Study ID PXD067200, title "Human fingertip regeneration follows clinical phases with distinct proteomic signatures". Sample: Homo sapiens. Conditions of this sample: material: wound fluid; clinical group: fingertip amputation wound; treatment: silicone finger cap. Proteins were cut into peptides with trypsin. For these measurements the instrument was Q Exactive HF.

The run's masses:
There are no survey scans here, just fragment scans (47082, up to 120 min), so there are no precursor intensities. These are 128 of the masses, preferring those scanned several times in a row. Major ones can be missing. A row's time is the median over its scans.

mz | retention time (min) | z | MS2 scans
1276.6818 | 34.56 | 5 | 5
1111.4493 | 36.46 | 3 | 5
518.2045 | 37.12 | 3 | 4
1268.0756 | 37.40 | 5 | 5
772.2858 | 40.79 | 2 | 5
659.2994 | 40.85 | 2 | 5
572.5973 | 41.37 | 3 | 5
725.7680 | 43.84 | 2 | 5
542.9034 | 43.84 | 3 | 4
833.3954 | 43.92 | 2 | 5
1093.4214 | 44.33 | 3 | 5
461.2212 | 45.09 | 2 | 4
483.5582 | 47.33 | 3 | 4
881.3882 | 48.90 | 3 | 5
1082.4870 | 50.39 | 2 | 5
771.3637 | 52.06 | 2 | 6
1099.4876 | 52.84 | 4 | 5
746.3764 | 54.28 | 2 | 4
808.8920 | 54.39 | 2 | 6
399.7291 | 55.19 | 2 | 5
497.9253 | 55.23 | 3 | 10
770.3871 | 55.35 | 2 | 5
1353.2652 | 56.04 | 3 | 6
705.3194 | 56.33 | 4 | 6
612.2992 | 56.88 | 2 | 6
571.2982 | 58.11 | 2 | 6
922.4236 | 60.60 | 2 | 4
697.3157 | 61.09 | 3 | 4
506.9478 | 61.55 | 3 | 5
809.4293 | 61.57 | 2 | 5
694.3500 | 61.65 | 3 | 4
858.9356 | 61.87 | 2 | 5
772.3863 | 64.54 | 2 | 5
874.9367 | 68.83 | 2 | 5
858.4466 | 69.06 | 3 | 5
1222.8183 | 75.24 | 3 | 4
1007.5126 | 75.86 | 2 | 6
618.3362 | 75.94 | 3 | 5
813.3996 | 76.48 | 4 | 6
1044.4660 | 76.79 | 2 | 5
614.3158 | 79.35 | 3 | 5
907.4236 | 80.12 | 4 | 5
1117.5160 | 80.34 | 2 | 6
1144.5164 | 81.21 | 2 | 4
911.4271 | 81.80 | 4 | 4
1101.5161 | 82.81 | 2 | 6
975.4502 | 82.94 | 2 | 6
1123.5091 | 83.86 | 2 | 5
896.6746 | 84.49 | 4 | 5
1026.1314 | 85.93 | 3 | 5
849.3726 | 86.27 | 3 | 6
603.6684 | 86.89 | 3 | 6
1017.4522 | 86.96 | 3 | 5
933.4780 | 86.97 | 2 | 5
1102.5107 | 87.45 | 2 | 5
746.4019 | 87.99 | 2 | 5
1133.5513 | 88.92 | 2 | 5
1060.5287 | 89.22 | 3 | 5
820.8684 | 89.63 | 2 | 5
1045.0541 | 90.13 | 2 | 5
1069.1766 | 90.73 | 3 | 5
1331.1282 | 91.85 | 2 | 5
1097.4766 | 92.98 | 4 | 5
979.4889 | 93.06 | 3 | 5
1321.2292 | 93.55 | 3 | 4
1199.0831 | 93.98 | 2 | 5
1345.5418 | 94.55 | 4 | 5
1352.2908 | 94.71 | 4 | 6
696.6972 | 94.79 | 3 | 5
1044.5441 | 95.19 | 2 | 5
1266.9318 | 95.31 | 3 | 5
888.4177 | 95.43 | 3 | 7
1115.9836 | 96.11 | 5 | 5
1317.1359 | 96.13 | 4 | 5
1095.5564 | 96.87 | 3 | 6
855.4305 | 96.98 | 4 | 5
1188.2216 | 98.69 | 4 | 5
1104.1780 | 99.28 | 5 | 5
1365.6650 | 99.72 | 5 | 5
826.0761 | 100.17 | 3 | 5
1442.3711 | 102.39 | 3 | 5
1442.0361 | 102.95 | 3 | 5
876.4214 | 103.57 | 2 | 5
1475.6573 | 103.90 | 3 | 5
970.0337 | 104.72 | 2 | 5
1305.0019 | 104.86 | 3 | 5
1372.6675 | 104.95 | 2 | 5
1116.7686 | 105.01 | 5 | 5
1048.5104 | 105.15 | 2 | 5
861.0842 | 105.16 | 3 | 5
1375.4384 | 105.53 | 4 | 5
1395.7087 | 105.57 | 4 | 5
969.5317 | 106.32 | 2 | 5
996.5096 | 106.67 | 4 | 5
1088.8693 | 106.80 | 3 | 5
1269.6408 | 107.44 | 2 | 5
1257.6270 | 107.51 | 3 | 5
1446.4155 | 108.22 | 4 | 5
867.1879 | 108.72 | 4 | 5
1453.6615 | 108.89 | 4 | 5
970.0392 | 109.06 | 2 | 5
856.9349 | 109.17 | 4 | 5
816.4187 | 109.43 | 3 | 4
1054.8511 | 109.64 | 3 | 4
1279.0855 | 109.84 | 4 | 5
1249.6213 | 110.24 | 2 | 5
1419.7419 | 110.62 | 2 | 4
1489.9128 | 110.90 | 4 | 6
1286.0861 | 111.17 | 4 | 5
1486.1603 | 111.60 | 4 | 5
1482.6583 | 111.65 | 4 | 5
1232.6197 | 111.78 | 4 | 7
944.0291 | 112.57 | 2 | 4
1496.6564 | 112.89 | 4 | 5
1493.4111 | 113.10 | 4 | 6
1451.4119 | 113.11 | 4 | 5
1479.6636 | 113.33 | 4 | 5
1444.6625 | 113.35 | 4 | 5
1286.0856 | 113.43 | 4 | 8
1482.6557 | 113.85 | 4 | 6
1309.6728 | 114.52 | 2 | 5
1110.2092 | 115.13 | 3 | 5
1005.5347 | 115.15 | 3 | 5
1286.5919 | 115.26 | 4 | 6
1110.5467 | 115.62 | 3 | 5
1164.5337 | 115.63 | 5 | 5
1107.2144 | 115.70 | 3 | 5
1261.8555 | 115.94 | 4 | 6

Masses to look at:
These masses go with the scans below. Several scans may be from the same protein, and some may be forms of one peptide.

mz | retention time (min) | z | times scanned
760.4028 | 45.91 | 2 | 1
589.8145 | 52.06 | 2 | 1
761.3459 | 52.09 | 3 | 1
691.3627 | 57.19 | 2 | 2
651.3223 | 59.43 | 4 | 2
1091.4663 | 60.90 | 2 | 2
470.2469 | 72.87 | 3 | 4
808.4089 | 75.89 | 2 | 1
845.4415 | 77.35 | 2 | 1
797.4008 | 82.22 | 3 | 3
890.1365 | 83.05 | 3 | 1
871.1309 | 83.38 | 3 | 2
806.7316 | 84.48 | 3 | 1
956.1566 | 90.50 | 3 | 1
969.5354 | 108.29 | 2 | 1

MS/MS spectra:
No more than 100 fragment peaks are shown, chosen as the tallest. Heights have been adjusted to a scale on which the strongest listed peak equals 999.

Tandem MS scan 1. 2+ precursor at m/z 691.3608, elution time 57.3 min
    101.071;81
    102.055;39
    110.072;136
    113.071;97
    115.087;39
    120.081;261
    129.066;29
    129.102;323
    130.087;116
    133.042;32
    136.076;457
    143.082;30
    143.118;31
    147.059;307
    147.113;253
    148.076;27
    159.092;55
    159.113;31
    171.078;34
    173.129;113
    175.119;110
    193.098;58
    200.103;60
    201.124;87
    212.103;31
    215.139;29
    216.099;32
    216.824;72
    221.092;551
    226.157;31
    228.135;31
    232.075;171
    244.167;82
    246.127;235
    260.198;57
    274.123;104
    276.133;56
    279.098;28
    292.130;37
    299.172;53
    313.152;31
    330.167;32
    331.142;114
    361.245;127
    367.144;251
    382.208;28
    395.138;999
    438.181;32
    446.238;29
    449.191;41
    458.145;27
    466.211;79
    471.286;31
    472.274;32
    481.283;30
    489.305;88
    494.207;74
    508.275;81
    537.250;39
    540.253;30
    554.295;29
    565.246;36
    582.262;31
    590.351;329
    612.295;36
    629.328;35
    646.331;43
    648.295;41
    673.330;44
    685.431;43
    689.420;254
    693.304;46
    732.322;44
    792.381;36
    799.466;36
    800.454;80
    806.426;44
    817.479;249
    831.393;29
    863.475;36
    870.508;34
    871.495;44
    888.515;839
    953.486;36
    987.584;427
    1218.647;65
Putative peptide: not identified

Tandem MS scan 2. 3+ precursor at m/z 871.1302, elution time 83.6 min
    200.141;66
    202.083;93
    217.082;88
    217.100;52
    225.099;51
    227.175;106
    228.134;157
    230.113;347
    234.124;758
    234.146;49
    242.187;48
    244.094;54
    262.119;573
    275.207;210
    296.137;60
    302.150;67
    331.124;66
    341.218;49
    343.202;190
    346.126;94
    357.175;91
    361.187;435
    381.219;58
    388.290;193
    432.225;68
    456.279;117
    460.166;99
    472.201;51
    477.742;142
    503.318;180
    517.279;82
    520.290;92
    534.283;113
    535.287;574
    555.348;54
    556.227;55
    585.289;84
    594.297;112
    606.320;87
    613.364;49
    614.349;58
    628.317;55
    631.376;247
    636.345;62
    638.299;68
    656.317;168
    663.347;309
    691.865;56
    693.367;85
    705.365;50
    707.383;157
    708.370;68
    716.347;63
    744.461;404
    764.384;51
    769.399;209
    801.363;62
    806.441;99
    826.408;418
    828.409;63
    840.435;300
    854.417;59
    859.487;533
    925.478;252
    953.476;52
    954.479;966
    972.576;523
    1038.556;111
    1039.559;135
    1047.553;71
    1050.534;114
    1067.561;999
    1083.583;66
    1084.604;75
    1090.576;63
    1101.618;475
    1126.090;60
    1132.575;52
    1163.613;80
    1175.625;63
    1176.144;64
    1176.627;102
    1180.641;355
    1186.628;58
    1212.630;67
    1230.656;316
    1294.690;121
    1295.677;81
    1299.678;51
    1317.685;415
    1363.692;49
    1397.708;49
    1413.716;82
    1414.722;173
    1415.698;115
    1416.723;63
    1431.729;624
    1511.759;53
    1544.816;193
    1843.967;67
Putative peptide: NFVASHIANILNSEELDIQDLKK, almost certain, 99%
Protein: Apolipoprotein B-100 (APOB, P04114)
Peak assignments: 200.141 internal-NI-CO; 202.083 internal-NS; 217.082 internal-SE; 225.099 internal-SH; 227.175 internal-IL; 228.134 internal-NI; 234.124 a2; 242.187 internal-LK; 244.094 internal-QD; 262.119 b2; 275.207 y2; 296.137 internal-ASH; 331.124 internal-NSE; 341.218 internal-NIL; 346.126 internal-SEE; 357.175 internal-DIQ; 361.187 b3; 388.290 y3; 432.225 b4; 460.166 internal-NSEE; 472.201 internal-DIQD; 477.742 b9++; 503.318 y4; 534.283 b10++; 613.364 y5-H2O; 614.349 y5-NH3; 628.317 a6; 631.376 y5; 638.299 b6-H2O; 656.317 b6; 744.461 y6; 769.399 b7; 840.435 b8; 859.487 y7; 954.479 b9; 972.576 y8; 1038.556 y18-NH3++; 1050.534 b10-NH3; 1067.561 b10; 1090.576 y19++; 1101.618 y9; 1126.090 y20++; 1163.613 b11-NH3; 1175.625 y21++; 1180.641 b11; 1230.656 y10; 1294.690 b12; 1299.678 y11-H2O; 1317.685 y11; 1413.716 y12-H2O; 1431.729 y12; 1544.816 y13

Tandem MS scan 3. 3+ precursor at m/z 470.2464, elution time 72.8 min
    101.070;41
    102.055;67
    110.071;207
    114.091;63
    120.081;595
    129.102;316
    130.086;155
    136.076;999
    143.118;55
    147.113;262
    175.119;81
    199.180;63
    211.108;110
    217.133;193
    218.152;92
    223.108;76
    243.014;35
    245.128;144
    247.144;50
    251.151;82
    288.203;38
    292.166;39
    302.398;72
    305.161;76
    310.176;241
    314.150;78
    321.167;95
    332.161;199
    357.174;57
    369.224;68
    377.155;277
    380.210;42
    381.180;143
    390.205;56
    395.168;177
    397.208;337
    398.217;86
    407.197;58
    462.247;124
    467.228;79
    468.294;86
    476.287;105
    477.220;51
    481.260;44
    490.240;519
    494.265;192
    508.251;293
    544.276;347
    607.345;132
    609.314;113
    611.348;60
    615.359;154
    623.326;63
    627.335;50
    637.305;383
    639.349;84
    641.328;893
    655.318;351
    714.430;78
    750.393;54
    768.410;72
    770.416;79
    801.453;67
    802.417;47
Putative peptide: EQHLFLPFSYK, almost certain, 99%
Protein: Apolipoprotein B-100 (APOB, P04114)
Peak assignments: 101.070 immonium Q; 102.055 a1; 110.071 immonium H; 120.081 immonium F; 129.102 y1-H2O; 130.086 y1-NH3; 136.076 immonium Y; 147.113 y1; 217.133 internal-PF-CO; 245.128 internal-PF; 251.151 internal-HL; 292.166 y2-H2O; 310.176 y2; 314.150 internal-PFS-H2O; 321.167 y5++; 332.161 internal-PFS; 377.155 b3-H2O; 395.168 b3; 397.208 y3; 398.217 internal-HLF; 490.240 b4-H2O; 508.251 b4; 544.276 y4; 637.305 b5-H2O; 641.328 y5; 655.318 b5; 750.393 b6-H2O; 768.410 b6

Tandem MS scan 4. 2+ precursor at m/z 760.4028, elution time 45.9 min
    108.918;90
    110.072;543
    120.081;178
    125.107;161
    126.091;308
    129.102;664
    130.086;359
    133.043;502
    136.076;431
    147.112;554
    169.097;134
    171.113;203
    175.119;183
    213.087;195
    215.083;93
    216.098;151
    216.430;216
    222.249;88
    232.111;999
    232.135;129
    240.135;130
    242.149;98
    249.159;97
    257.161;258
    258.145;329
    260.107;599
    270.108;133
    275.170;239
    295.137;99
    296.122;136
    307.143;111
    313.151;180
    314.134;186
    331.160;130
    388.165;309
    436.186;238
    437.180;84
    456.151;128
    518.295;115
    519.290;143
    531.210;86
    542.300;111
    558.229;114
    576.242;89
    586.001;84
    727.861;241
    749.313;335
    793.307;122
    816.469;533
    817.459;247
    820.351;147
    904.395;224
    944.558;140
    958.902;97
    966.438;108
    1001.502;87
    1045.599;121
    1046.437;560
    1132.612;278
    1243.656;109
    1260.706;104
Putative peptide: C(+57.02)VQSTKPSLMIQK, almost certain, 99%
Protein: Apolipoprotein B-100 (APOB, P04114)
Peak assignments: 129.102 y1-H2O; 130.086 y1-NH3; 133.043 a1; 147.112 y1; 232.111 a2; 257.161 y2-H2O; 258.145 y2-NH3; 260.107 b2; 275.170 y2; 388.165 b3; 519.290 y4; 542.300 internal-PSLMI; 558.229 b5-H2O; 576.242 b5; 816.469 y7; 944.558 y8; 1001.502 b9; 1045.599 y9; 1243.656 y11-NH3; 1260.706 y11

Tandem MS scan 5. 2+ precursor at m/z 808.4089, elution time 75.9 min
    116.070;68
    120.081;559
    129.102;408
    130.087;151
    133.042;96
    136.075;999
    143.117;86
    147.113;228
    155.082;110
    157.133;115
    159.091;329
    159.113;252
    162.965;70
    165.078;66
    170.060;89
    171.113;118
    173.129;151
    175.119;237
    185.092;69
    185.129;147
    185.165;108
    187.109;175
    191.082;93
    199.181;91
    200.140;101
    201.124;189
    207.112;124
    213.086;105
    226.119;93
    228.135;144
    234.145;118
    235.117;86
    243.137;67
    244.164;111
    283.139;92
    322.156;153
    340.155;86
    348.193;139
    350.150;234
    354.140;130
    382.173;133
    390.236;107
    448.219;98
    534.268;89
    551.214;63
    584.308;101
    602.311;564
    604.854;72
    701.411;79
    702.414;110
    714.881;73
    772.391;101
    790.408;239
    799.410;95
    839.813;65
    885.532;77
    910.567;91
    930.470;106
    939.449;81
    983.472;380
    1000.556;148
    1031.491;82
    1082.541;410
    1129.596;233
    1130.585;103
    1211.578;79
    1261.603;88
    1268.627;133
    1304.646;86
Putative peptide: ALYWVN(-17.03)GQVPDGVSK, about even, 50%; alternatively ALYWVNGQ(-17.03)VPDGVSK, less likely, 25%
Protein: Apolipoprotein B-100 (APOB, P04114), if the peptide is right
Peak assignments under the best match: 129.102 y1-H2O; 130.087 y1-NH3; 136.075 immonium Y; 147.113 y1; 157.133 a2; 159.091 immonium W; 185.129 b2; 234.145 y2; 348.193 b3; 382.173 internal-VN(-17.03)GQ; 390.236 y4; 534.268 b4; 584.308 y6-H2O; 602.311 y6; 799.410 parent-H2O++; 983.472 y10; 1082.541 y11; 1268.627 y12

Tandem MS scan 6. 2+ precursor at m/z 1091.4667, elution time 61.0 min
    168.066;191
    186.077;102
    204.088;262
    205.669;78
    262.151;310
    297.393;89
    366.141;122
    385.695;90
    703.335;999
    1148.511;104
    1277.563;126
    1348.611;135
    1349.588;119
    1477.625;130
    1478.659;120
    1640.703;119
Putative peptide: YTYNYEAES(+27.99)SSGVPGTADSR, less likely, 15%; alternatively YTYNYEAESS(+27.99)SGVPGTADSR, less likely, 15%; alternatively YTYNYEAESSS(+27.99)GVPGTADSR, less likely, 15%
Protein: Apolipoprotein B-100 (APOB, P04114), if the peptide is right
Peak assignments under the best match: 262.151 y2; 703.335 y7; 1148.511 y12; 1277.563 y13; 1348.611 y14; 1477.625 y15; 1640.703 y16

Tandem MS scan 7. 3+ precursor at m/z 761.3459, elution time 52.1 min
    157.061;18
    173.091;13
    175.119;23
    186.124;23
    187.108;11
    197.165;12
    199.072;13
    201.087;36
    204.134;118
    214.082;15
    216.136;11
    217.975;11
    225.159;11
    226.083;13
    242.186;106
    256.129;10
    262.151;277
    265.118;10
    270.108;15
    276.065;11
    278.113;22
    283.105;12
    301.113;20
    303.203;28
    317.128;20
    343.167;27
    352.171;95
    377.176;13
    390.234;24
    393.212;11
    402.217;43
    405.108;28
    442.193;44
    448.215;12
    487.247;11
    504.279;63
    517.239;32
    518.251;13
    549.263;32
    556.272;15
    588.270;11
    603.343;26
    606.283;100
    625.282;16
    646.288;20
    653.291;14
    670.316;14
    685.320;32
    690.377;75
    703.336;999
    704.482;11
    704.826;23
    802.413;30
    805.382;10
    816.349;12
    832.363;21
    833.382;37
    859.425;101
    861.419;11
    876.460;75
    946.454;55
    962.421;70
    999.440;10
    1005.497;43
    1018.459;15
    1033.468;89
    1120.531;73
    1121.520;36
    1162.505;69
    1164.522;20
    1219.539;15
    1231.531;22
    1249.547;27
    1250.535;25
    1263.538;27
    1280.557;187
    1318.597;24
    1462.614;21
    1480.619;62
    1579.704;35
Putative peptide: KYTYNYEAESSSGVPGTADSR, almost certain, 99%
Protein: Apolipoprotein B-100 (APOB, P04114)
Peak assignments: 173.091 internal-TA; 175.119 y1; 201.087 internal-EA; 256.129 internal-PGT; 262.151 y2; 265.118 internal-YT; 278.113 internal-YN; 343.167 y7-H2O++; 352.171 y7++; 377.176 y3; 393.212 b3; 442.193 internal-PGTAD; 448.215 y4; 517.239 b8++; 549.263 y5; 556.272 b4; 588.270 y6-H2O; 606.283 y6; 625.282 b10++; 653.291 b5-NH3; 670.316 b5; 685.320 y7-H2O; 703.336 y7; 802.413 y8; 805.382 a6; 816.349 b6-NH3; 833.382 b6; 859.425 y9; 946.454 y10; 962.421 b7; 1033.468 b8; 1120.531 y12; 1162.505 b9; 1231.531 b10-H2O; 1249.547 b10; 1462.614 b13-H2O; 1480.619 b13; 1579.704 b14

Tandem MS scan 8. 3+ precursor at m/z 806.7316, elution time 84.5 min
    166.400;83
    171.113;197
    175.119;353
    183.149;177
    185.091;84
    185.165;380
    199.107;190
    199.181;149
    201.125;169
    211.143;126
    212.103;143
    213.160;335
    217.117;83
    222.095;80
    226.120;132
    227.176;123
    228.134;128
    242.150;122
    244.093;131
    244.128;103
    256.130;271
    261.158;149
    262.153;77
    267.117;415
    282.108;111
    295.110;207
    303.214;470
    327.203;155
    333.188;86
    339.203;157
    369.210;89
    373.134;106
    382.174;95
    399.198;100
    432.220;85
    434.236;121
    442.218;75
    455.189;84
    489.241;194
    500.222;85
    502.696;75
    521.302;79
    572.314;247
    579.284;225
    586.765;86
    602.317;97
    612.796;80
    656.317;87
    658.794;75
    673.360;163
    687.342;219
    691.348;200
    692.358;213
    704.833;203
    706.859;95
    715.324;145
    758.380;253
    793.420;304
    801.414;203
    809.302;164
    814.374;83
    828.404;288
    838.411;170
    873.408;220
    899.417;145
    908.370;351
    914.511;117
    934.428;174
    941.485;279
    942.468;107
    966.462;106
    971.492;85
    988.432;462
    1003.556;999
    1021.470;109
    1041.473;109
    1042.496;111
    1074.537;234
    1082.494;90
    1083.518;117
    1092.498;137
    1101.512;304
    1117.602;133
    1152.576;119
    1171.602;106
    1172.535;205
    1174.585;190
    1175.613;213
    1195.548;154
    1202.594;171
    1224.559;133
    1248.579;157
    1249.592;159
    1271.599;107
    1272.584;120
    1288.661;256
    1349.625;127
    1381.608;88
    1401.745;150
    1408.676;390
Putative peptide: DKDQEVLLQTFLDDAS(+27.99)PGDKR, highly likely, 90%
Protein: Apolipoprotein B-100 (APOB, P04114)
Peak assignments: 175.119 y1; 226.120 b2-H2O; 244.128 b2; 303.214 y2; 373.134 internal-DQE; 572.314 y5; 687.342 y6; 715.324 b6; 758.380 y7; 828.404 b7; 873.408 y8; 941.485 b8; 988.432 y9; 1083.518 y10-H2O; 1101.512 y10; 1152.576 b10-H2O; 1248.579 y11; 1249.592 y11 isotope; 1349.625 y12

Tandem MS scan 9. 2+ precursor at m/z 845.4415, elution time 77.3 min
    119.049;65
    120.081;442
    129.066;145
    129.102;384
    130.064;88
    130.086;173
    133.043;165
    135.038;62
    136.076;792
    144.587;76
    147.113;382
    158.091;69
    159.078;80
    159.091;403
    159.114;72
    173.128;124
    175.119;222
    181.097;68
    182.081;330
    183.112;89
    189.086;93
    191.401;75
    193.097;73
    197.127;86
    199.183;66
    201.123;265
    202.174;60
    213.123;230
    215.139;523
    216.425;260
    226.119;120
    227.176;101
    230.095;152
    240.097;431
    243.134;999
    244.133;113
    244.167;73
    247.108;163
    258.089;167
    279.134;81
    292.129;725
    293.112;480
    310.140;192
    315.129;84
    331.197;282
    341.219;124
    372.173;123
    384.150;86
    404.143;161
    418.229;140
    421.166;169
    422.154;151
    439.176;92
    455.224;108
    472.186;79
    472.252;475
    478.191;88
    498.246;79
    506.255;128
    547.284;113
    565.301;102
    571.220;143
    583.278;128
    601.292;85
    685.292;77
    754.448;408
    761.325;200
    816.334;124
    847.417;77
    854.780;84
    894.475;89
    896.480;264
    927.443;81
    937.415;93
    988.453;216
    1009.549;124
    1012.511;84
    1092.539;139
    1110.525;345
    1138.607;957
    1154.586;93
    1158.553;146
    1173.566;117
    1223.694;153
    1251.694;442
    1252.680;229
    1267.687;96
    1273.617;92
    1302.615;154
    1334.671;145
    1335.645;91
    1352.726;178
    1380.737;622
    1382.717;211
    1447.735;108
Putative peptide: LELELRPTGEIEQY, almost certain, 99%
Protein: Apolipoprotein B-100 (APOB, P04114)
Peak assignments: 136.076 immonium Y; 182.081 y1; 215.139 a2; 243.134 b2; 292.129 y2-H2O; 293.112 y2-NH3; 310.140 y2; 421.166 y3-H2O; 422.154 y3-NH3; 439.176 y3; 754.448 b6; 1009.549 b9; 1092.539 y9; 1138.607 b10; 1223.694 a11; 1251.694 b11; 1334.671 y11; 1380.737 b12; 1447.735 y12

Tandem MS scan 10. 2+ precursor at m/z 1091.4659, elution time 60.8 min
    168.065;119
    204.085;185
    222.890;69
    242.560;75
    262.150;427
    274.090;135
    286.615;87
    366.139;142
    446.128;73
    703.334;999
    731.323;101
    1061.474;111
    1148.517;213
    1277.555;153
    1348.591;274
Putative peptide: YTYNYEAESS(+27.99)SGVPGTADSR, less likely, 20%; alternatively YTYNYEAESSS(+27.99)GVPGTADSR, less likely, 20%
Protein: Apolipoprotein B-100 (APOB, P04114), if the peptide is right
Peak assignments under the best match: 262.150 y2; 703.334 y7; 1061.474 y11; 1148.517 y12; 1277.555 y13; 1348.591 y14

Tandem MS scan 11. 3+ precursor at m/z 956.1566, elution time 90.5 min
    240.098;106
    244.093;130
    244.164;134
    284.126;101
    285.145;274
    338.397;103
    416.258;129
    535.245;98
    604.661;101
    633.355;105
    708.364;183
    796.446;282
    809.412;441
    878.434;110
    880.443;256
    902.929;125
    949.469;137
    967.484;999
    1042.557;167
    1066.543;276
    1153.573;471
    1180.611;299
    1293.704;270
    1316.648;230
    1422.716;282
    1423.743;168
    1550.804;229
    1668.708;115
Putative peptide: (+42.01)-LELELRPTGEIEQYSVSATYELQR, more likely than not, 80%
Protein: Apolipoprotein B-100 (APOB, P04114), if the peptide is right
Peak assignments: 285.145 b2; 416.258 y3; 708.364 y5; 796.446 b6; 809.412 y6; 880.443 y7; 949.469 y8-H2O; 967.484 y8; 1066.543 y9; 1153.573 y10; 1180.611 b10; 1293.704 b11; 1316.648 y11; 1550.804 b13

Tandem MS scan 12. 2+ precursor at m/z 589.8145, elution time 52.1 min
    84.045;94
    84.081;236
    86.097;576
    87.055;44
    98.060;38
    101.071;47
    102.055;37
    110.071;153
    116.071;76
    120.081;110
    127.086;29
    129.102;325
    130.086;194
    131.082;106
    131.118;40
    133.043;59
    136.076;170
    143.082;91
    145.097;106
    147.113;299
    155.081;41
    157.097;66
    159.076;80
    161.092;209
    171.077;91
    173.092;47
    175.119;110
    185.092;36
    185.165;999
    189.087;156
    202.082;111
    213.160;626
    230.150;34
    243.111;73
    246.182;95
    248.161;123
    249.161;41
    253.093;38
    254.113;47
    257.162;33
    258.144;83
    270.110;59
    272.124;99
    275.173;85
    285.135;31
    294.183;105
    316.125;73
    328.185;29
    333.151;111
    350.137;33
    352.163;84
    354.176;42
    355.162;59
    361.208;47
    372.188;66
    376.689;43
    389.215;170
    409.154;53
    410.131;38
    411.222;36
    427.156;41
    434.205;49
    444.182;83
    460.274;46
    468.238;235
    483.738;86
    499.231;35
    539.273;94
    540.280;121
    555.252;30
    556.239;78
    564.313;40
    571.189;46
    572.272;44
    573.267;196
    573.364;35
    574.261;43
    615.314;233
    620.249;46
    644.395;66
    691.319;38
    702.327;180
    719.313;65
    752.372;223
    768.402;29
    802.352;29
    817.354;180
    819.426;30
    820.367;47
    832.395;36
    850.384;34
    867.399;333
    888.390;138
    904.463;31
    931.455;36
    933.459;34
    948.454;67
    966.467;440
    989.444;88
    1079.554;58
Putative peptide: VLVDHFGYTK, almost certain, 99%
Protein: Apolipoprotein B-100 (APOB, P04114)
Peak assignments: 84.081 immonium K-NH3; 86.097 immonium L/I; 110.071 immonium H; 120.081 immonium F; 129.102 y1-H2O; 130.086 y1-NH3; 136.076 immonium Y; 147.113 y1; 185.165 a2; 213.160 b2; 230.150 y2-H2O; 248.161 y2; 253.093 internal-DH; 285.135 internal-HF; 328.185 internal-LVD; 352.163 internal-VDH; 376.689 y6++; 411.222 y3; 434.205 y7++; 483.738 y8++; 499.231 internal-VDHF; 540.280 y9++; 564.313 b5; 615.314 y5; 752.372 y6; 768.402 b7; 867.399 y7; 948.454 y8-H2O; 966.467 y8; 1079.554 y9

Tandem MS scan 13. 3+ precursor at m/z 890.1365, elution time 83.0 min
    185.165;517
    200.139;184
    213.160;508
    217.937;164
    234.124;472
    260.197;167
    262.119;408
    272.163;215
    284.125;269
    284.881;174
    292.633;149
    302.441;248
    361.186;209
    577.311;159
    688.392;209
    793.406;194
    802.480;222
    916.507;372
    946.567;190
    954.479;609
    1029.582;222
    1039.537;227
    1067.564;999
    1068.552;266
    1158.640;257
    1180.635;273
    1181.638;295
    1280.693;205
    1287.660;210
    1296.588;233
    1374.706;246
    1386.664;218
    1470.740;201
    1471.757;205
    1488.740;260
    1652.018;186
Putative peptide: NFVASHIANILNSEELDIQDLK(+57.02)K, less likely, 35%; alternatively NFVASHIANILNSEELDIQD(+57.02)LKK, less likely, 25%; alternatively NFVASHIANILNSEELD(+57.02)IQDLKK, less likely, 5%
Protein: Apolipoprotein B-100 (APOB, P04114), if the peptide is right
Peak assignments under the best match: 234.124 a2; 262.119 b2; 272.163 y4-NH3++; 361.186 b3; 688.392 y5; 916.507 y7; 954.479 b9; 1029.582 y8; 1067.564 b10; 1158.640 y9; 1180.635 b11; 1181.638 b11 isotope; 1287.660 y10; 1374.706 y11; 1470.740 y12-H2O; 1488.740 y12

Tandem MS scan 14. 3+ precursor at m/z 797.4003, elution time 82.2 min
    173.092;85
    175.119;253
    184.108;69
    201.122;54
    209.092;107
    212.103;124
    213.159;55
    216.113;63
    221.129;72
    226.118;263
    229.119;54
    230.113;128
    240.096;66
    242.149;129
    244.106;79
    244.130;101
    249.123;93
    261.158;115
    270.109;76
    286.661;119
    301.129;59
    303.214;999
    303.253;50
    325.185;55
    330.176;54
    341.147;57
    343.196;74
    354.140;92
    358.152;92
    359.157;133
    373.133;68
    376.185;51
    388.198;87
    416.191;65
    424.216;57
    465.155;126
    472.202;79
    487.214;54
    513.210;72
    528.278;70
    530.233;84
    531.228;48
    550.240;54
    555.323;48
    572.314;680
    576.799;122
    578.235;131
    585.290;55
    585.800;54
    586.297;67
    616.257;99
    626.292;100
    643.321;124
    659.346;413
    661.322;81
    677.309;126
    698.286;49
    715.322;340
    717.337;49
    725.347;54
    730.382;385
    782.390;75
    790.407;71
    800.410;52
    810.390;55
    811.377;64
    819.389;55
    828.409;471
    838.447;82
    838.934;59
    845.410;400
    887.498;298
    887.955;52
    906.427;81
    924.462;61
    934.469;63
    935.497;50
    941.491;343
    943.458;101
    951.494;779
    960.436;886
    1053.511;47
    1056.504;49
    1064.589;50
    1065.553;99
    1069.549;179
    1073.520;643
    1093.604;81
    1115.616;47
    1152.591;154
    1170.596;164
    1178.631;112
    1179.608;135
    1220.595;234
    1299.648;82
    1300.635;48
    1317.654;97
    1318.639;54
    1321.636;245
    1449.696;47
Relative to scan 8, the neutral mass is about 27.99 Da lighter. Recurring here: scan 8's b2, b6, b7, b8, y1, y2 and y5. Moved by the same mass: scan 8's y6 to 659.346, y7 to 730.382, y8 to 845.410, y9 to 960.436, y10 to 1073.520.
Putative peptide: DKDQEVLLQTFLDDASPGDKR, almost certain, 99%
Protein: Apolipoprotein B-100 (APOB, P04114)
Peak assignments: 175.119 y1; 201.122 internal-EV-CO; 212.103 internal-QT-H2O; 213.159 internal-VL; 221.129 internal-TF-CO; 226.118 b2-H2O; 229.119 internal-EV; 230.113 internal-QT; 242.149 internal-LQ; 244.130 b2; 249.123 internal-TF; 261.158 internal-FL; 270.109 internal-PGD; 286.661 y5++; 303.214 y2; 325.185 internal-LQT-H2O; 330.176 y6++; 341.147 b3-H2O; 343.196 internal-LQT; 359.157 b3; 373.133 internal-DQE; 376.185 internal-FLD; 472.202 internal-DQEV; 487.214 b4; 572.314 y5; 576.799 b10-H2O++; 585.800 b10++; 586.297 b10++ isotope; 616.257 b5; 659.346 y6; 661.322 y12++; 715.322 b6; 725.347 y13++; 730.382 y7; 800.410 a7; 810.390 b7-H2O; 811.377 b7-NH3; 828.409 b7; 845.410 y8; 924.462 b8-NH3; 941.491 b8; 960.436 y9; 1069.549 b9; 1073.520 y10; 1152.591 b10-H2O; 1170.596 b10; 1220.595 y11; 1299.648 b11-H2O; 1300.635 b11-NH3; 1321.636 y12; 1449.696 y13

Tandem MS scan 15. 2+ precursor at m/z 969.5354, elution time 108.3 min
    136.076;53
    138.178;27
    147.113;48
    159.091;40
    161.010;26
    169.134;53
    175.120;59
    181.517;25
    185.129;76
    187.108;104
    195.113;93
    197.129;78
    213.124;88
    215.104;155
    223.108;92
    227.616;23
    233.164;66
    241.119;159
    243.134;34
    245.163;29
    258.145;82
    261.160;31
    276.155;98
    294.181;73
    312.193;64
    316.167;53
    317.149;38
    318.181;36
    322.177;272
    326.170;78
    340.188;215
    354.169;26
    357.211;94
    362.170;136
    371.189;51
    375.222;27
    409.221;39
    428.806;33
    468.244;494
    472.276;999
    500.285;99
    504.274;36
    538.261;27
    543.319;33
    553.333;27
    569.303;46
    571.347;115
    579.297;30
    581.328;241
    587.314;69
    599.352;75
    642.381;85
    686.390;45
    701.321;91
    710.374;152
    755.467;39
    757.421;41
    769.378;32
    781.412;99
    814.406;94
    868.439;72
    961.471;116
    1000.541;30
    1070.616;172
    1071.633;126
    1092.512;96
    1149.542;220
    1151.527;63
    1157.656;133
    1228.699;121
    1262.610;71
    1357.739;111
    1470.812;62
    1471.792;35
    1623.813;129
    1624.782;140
Putative peptide: (+27.99)-LDPITGRSRGFGFVLFK, less likely, 25%; alternatively LDPIT(+27.99)GRSRGFGFVLFK, less likely, 5%
Protein: Heterogeneous nuclear ribonucleoprotein D0 (HNRNPD, Q14103), if the peptide is right
Peak assignments under the best match: 147.113 y1; 294.181 y2; 326.170 a3; 354.169 b3; 504.274 b9-NH3++; 781.412 b7; 868.439 b8; 1070.616 y9; 1157.656 y10; 1471.792 y13

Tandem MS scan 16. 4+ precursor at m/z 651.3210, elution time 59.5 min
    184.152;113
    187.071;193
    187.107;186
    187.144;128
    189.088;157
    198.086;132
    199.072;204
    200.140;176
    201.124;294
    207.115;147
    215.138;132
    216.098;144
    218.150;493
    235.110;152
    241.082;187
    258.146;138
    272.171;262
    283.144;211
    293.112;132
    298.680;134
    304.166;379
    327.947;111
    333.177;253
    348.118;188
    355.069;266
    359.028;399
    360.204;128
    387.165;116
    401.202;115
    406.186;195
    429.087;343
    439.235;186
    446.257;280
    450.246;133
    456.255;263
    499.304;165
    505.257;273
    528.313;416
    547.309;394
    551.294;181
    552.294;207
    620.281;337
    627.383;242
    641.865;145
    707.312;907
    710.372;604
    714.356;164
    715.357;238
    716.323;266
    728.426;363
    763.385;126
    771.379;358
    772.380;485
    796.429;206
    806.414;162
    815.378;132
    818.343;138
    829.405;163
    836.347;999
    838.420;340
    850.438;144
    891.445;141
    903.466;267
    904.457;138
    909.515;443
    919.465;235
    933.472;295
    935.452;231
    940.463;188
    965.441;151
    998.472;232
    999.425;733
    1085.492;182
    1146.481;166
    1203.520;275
Putative peptide: (+42.01)-GM(+15.99)TRPLSTLISSSQSC(+57.02)QYTLDAK, about even, 60%
Protein: Apolipoprotein B-100 (APOB, P04114), if the peptide is right
Peak assignments: 200.140 y2-H2O; 201.124 y2-NH3; 218.150 y2; 333.177 y3; 348.118 b3; 401.202 b7++; 446.257 y4; 547.309 y5; 710.372 y6; 714.356 b6; 838.420 y7; 998.472 y8; 1085.492 y9

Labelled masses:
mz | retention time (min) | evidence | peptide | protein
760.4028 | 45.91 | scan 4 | C(+57.02)VQSTKPSLMIQK | APOB
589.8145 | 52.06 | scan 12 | VLVDHFGYTK | APOB
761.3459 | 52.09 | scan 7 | KYTYNYEAESSSGVPGTADSR | APOB
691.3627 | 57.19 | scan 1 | unknown | -
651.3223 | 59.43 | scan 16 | (+42.01)-GM(+15.99)TRPLSTLISSSQSC(+57.02)QYTLDAK (uncertain) | APOB, if the peptide is right
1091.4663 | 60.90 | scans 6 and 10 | YTYNYEAESS(+27.99)SGVPGTADSR (only a guess) | APOB, if the peptide is right
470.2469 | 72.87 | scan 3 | EQHLFLPFSYK | APOB
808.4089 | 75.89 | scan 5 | ALYWVN(-17.03)GQVPDGVSK (only a guess) | APOB, if the peptide is right
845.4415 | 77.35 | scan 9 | LELELRPTGEIEQY | APOB
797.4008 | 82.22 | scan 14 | DKDQEVLLQTFLDDASPGDKR | APOB
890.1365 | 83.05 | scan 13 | NFVASHIANILNSEELDIQDLK(+57.02)K (only a guess) | APOB, if the peptide is right
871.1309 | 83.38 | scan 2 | NFVASHIANILNSEELDIQDLKK | APOB
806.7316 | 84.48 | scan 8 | DKDQEVLLQTFLDDAS(+27.99)PGDKR | APOB
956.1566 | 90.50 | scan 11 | (+42.01)-LELELRPTGEIEQYSVSATYELQR (uncertain) | APOB, if the peptide is right
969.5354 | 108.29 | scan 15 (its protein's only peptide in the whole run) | (+27.99)-LDPITGRSRGFGFVLFK (only a guess) | HNRNPD, if the peptide is right (rests on one peptide)

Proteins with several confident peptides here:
- Scans 2, 3, 4, 7, 8, 9, 12 and 14: 7 peptides of Apolipoprotein B-100 (APOB, P04114). These scans cover residues 51-71, 263-273, 513-525, 538-558, 591-613, 733-742 and 1001-1014 of its 4563 residues. Scans 5, 6, 10, 11, 13 and 16 may belong here too.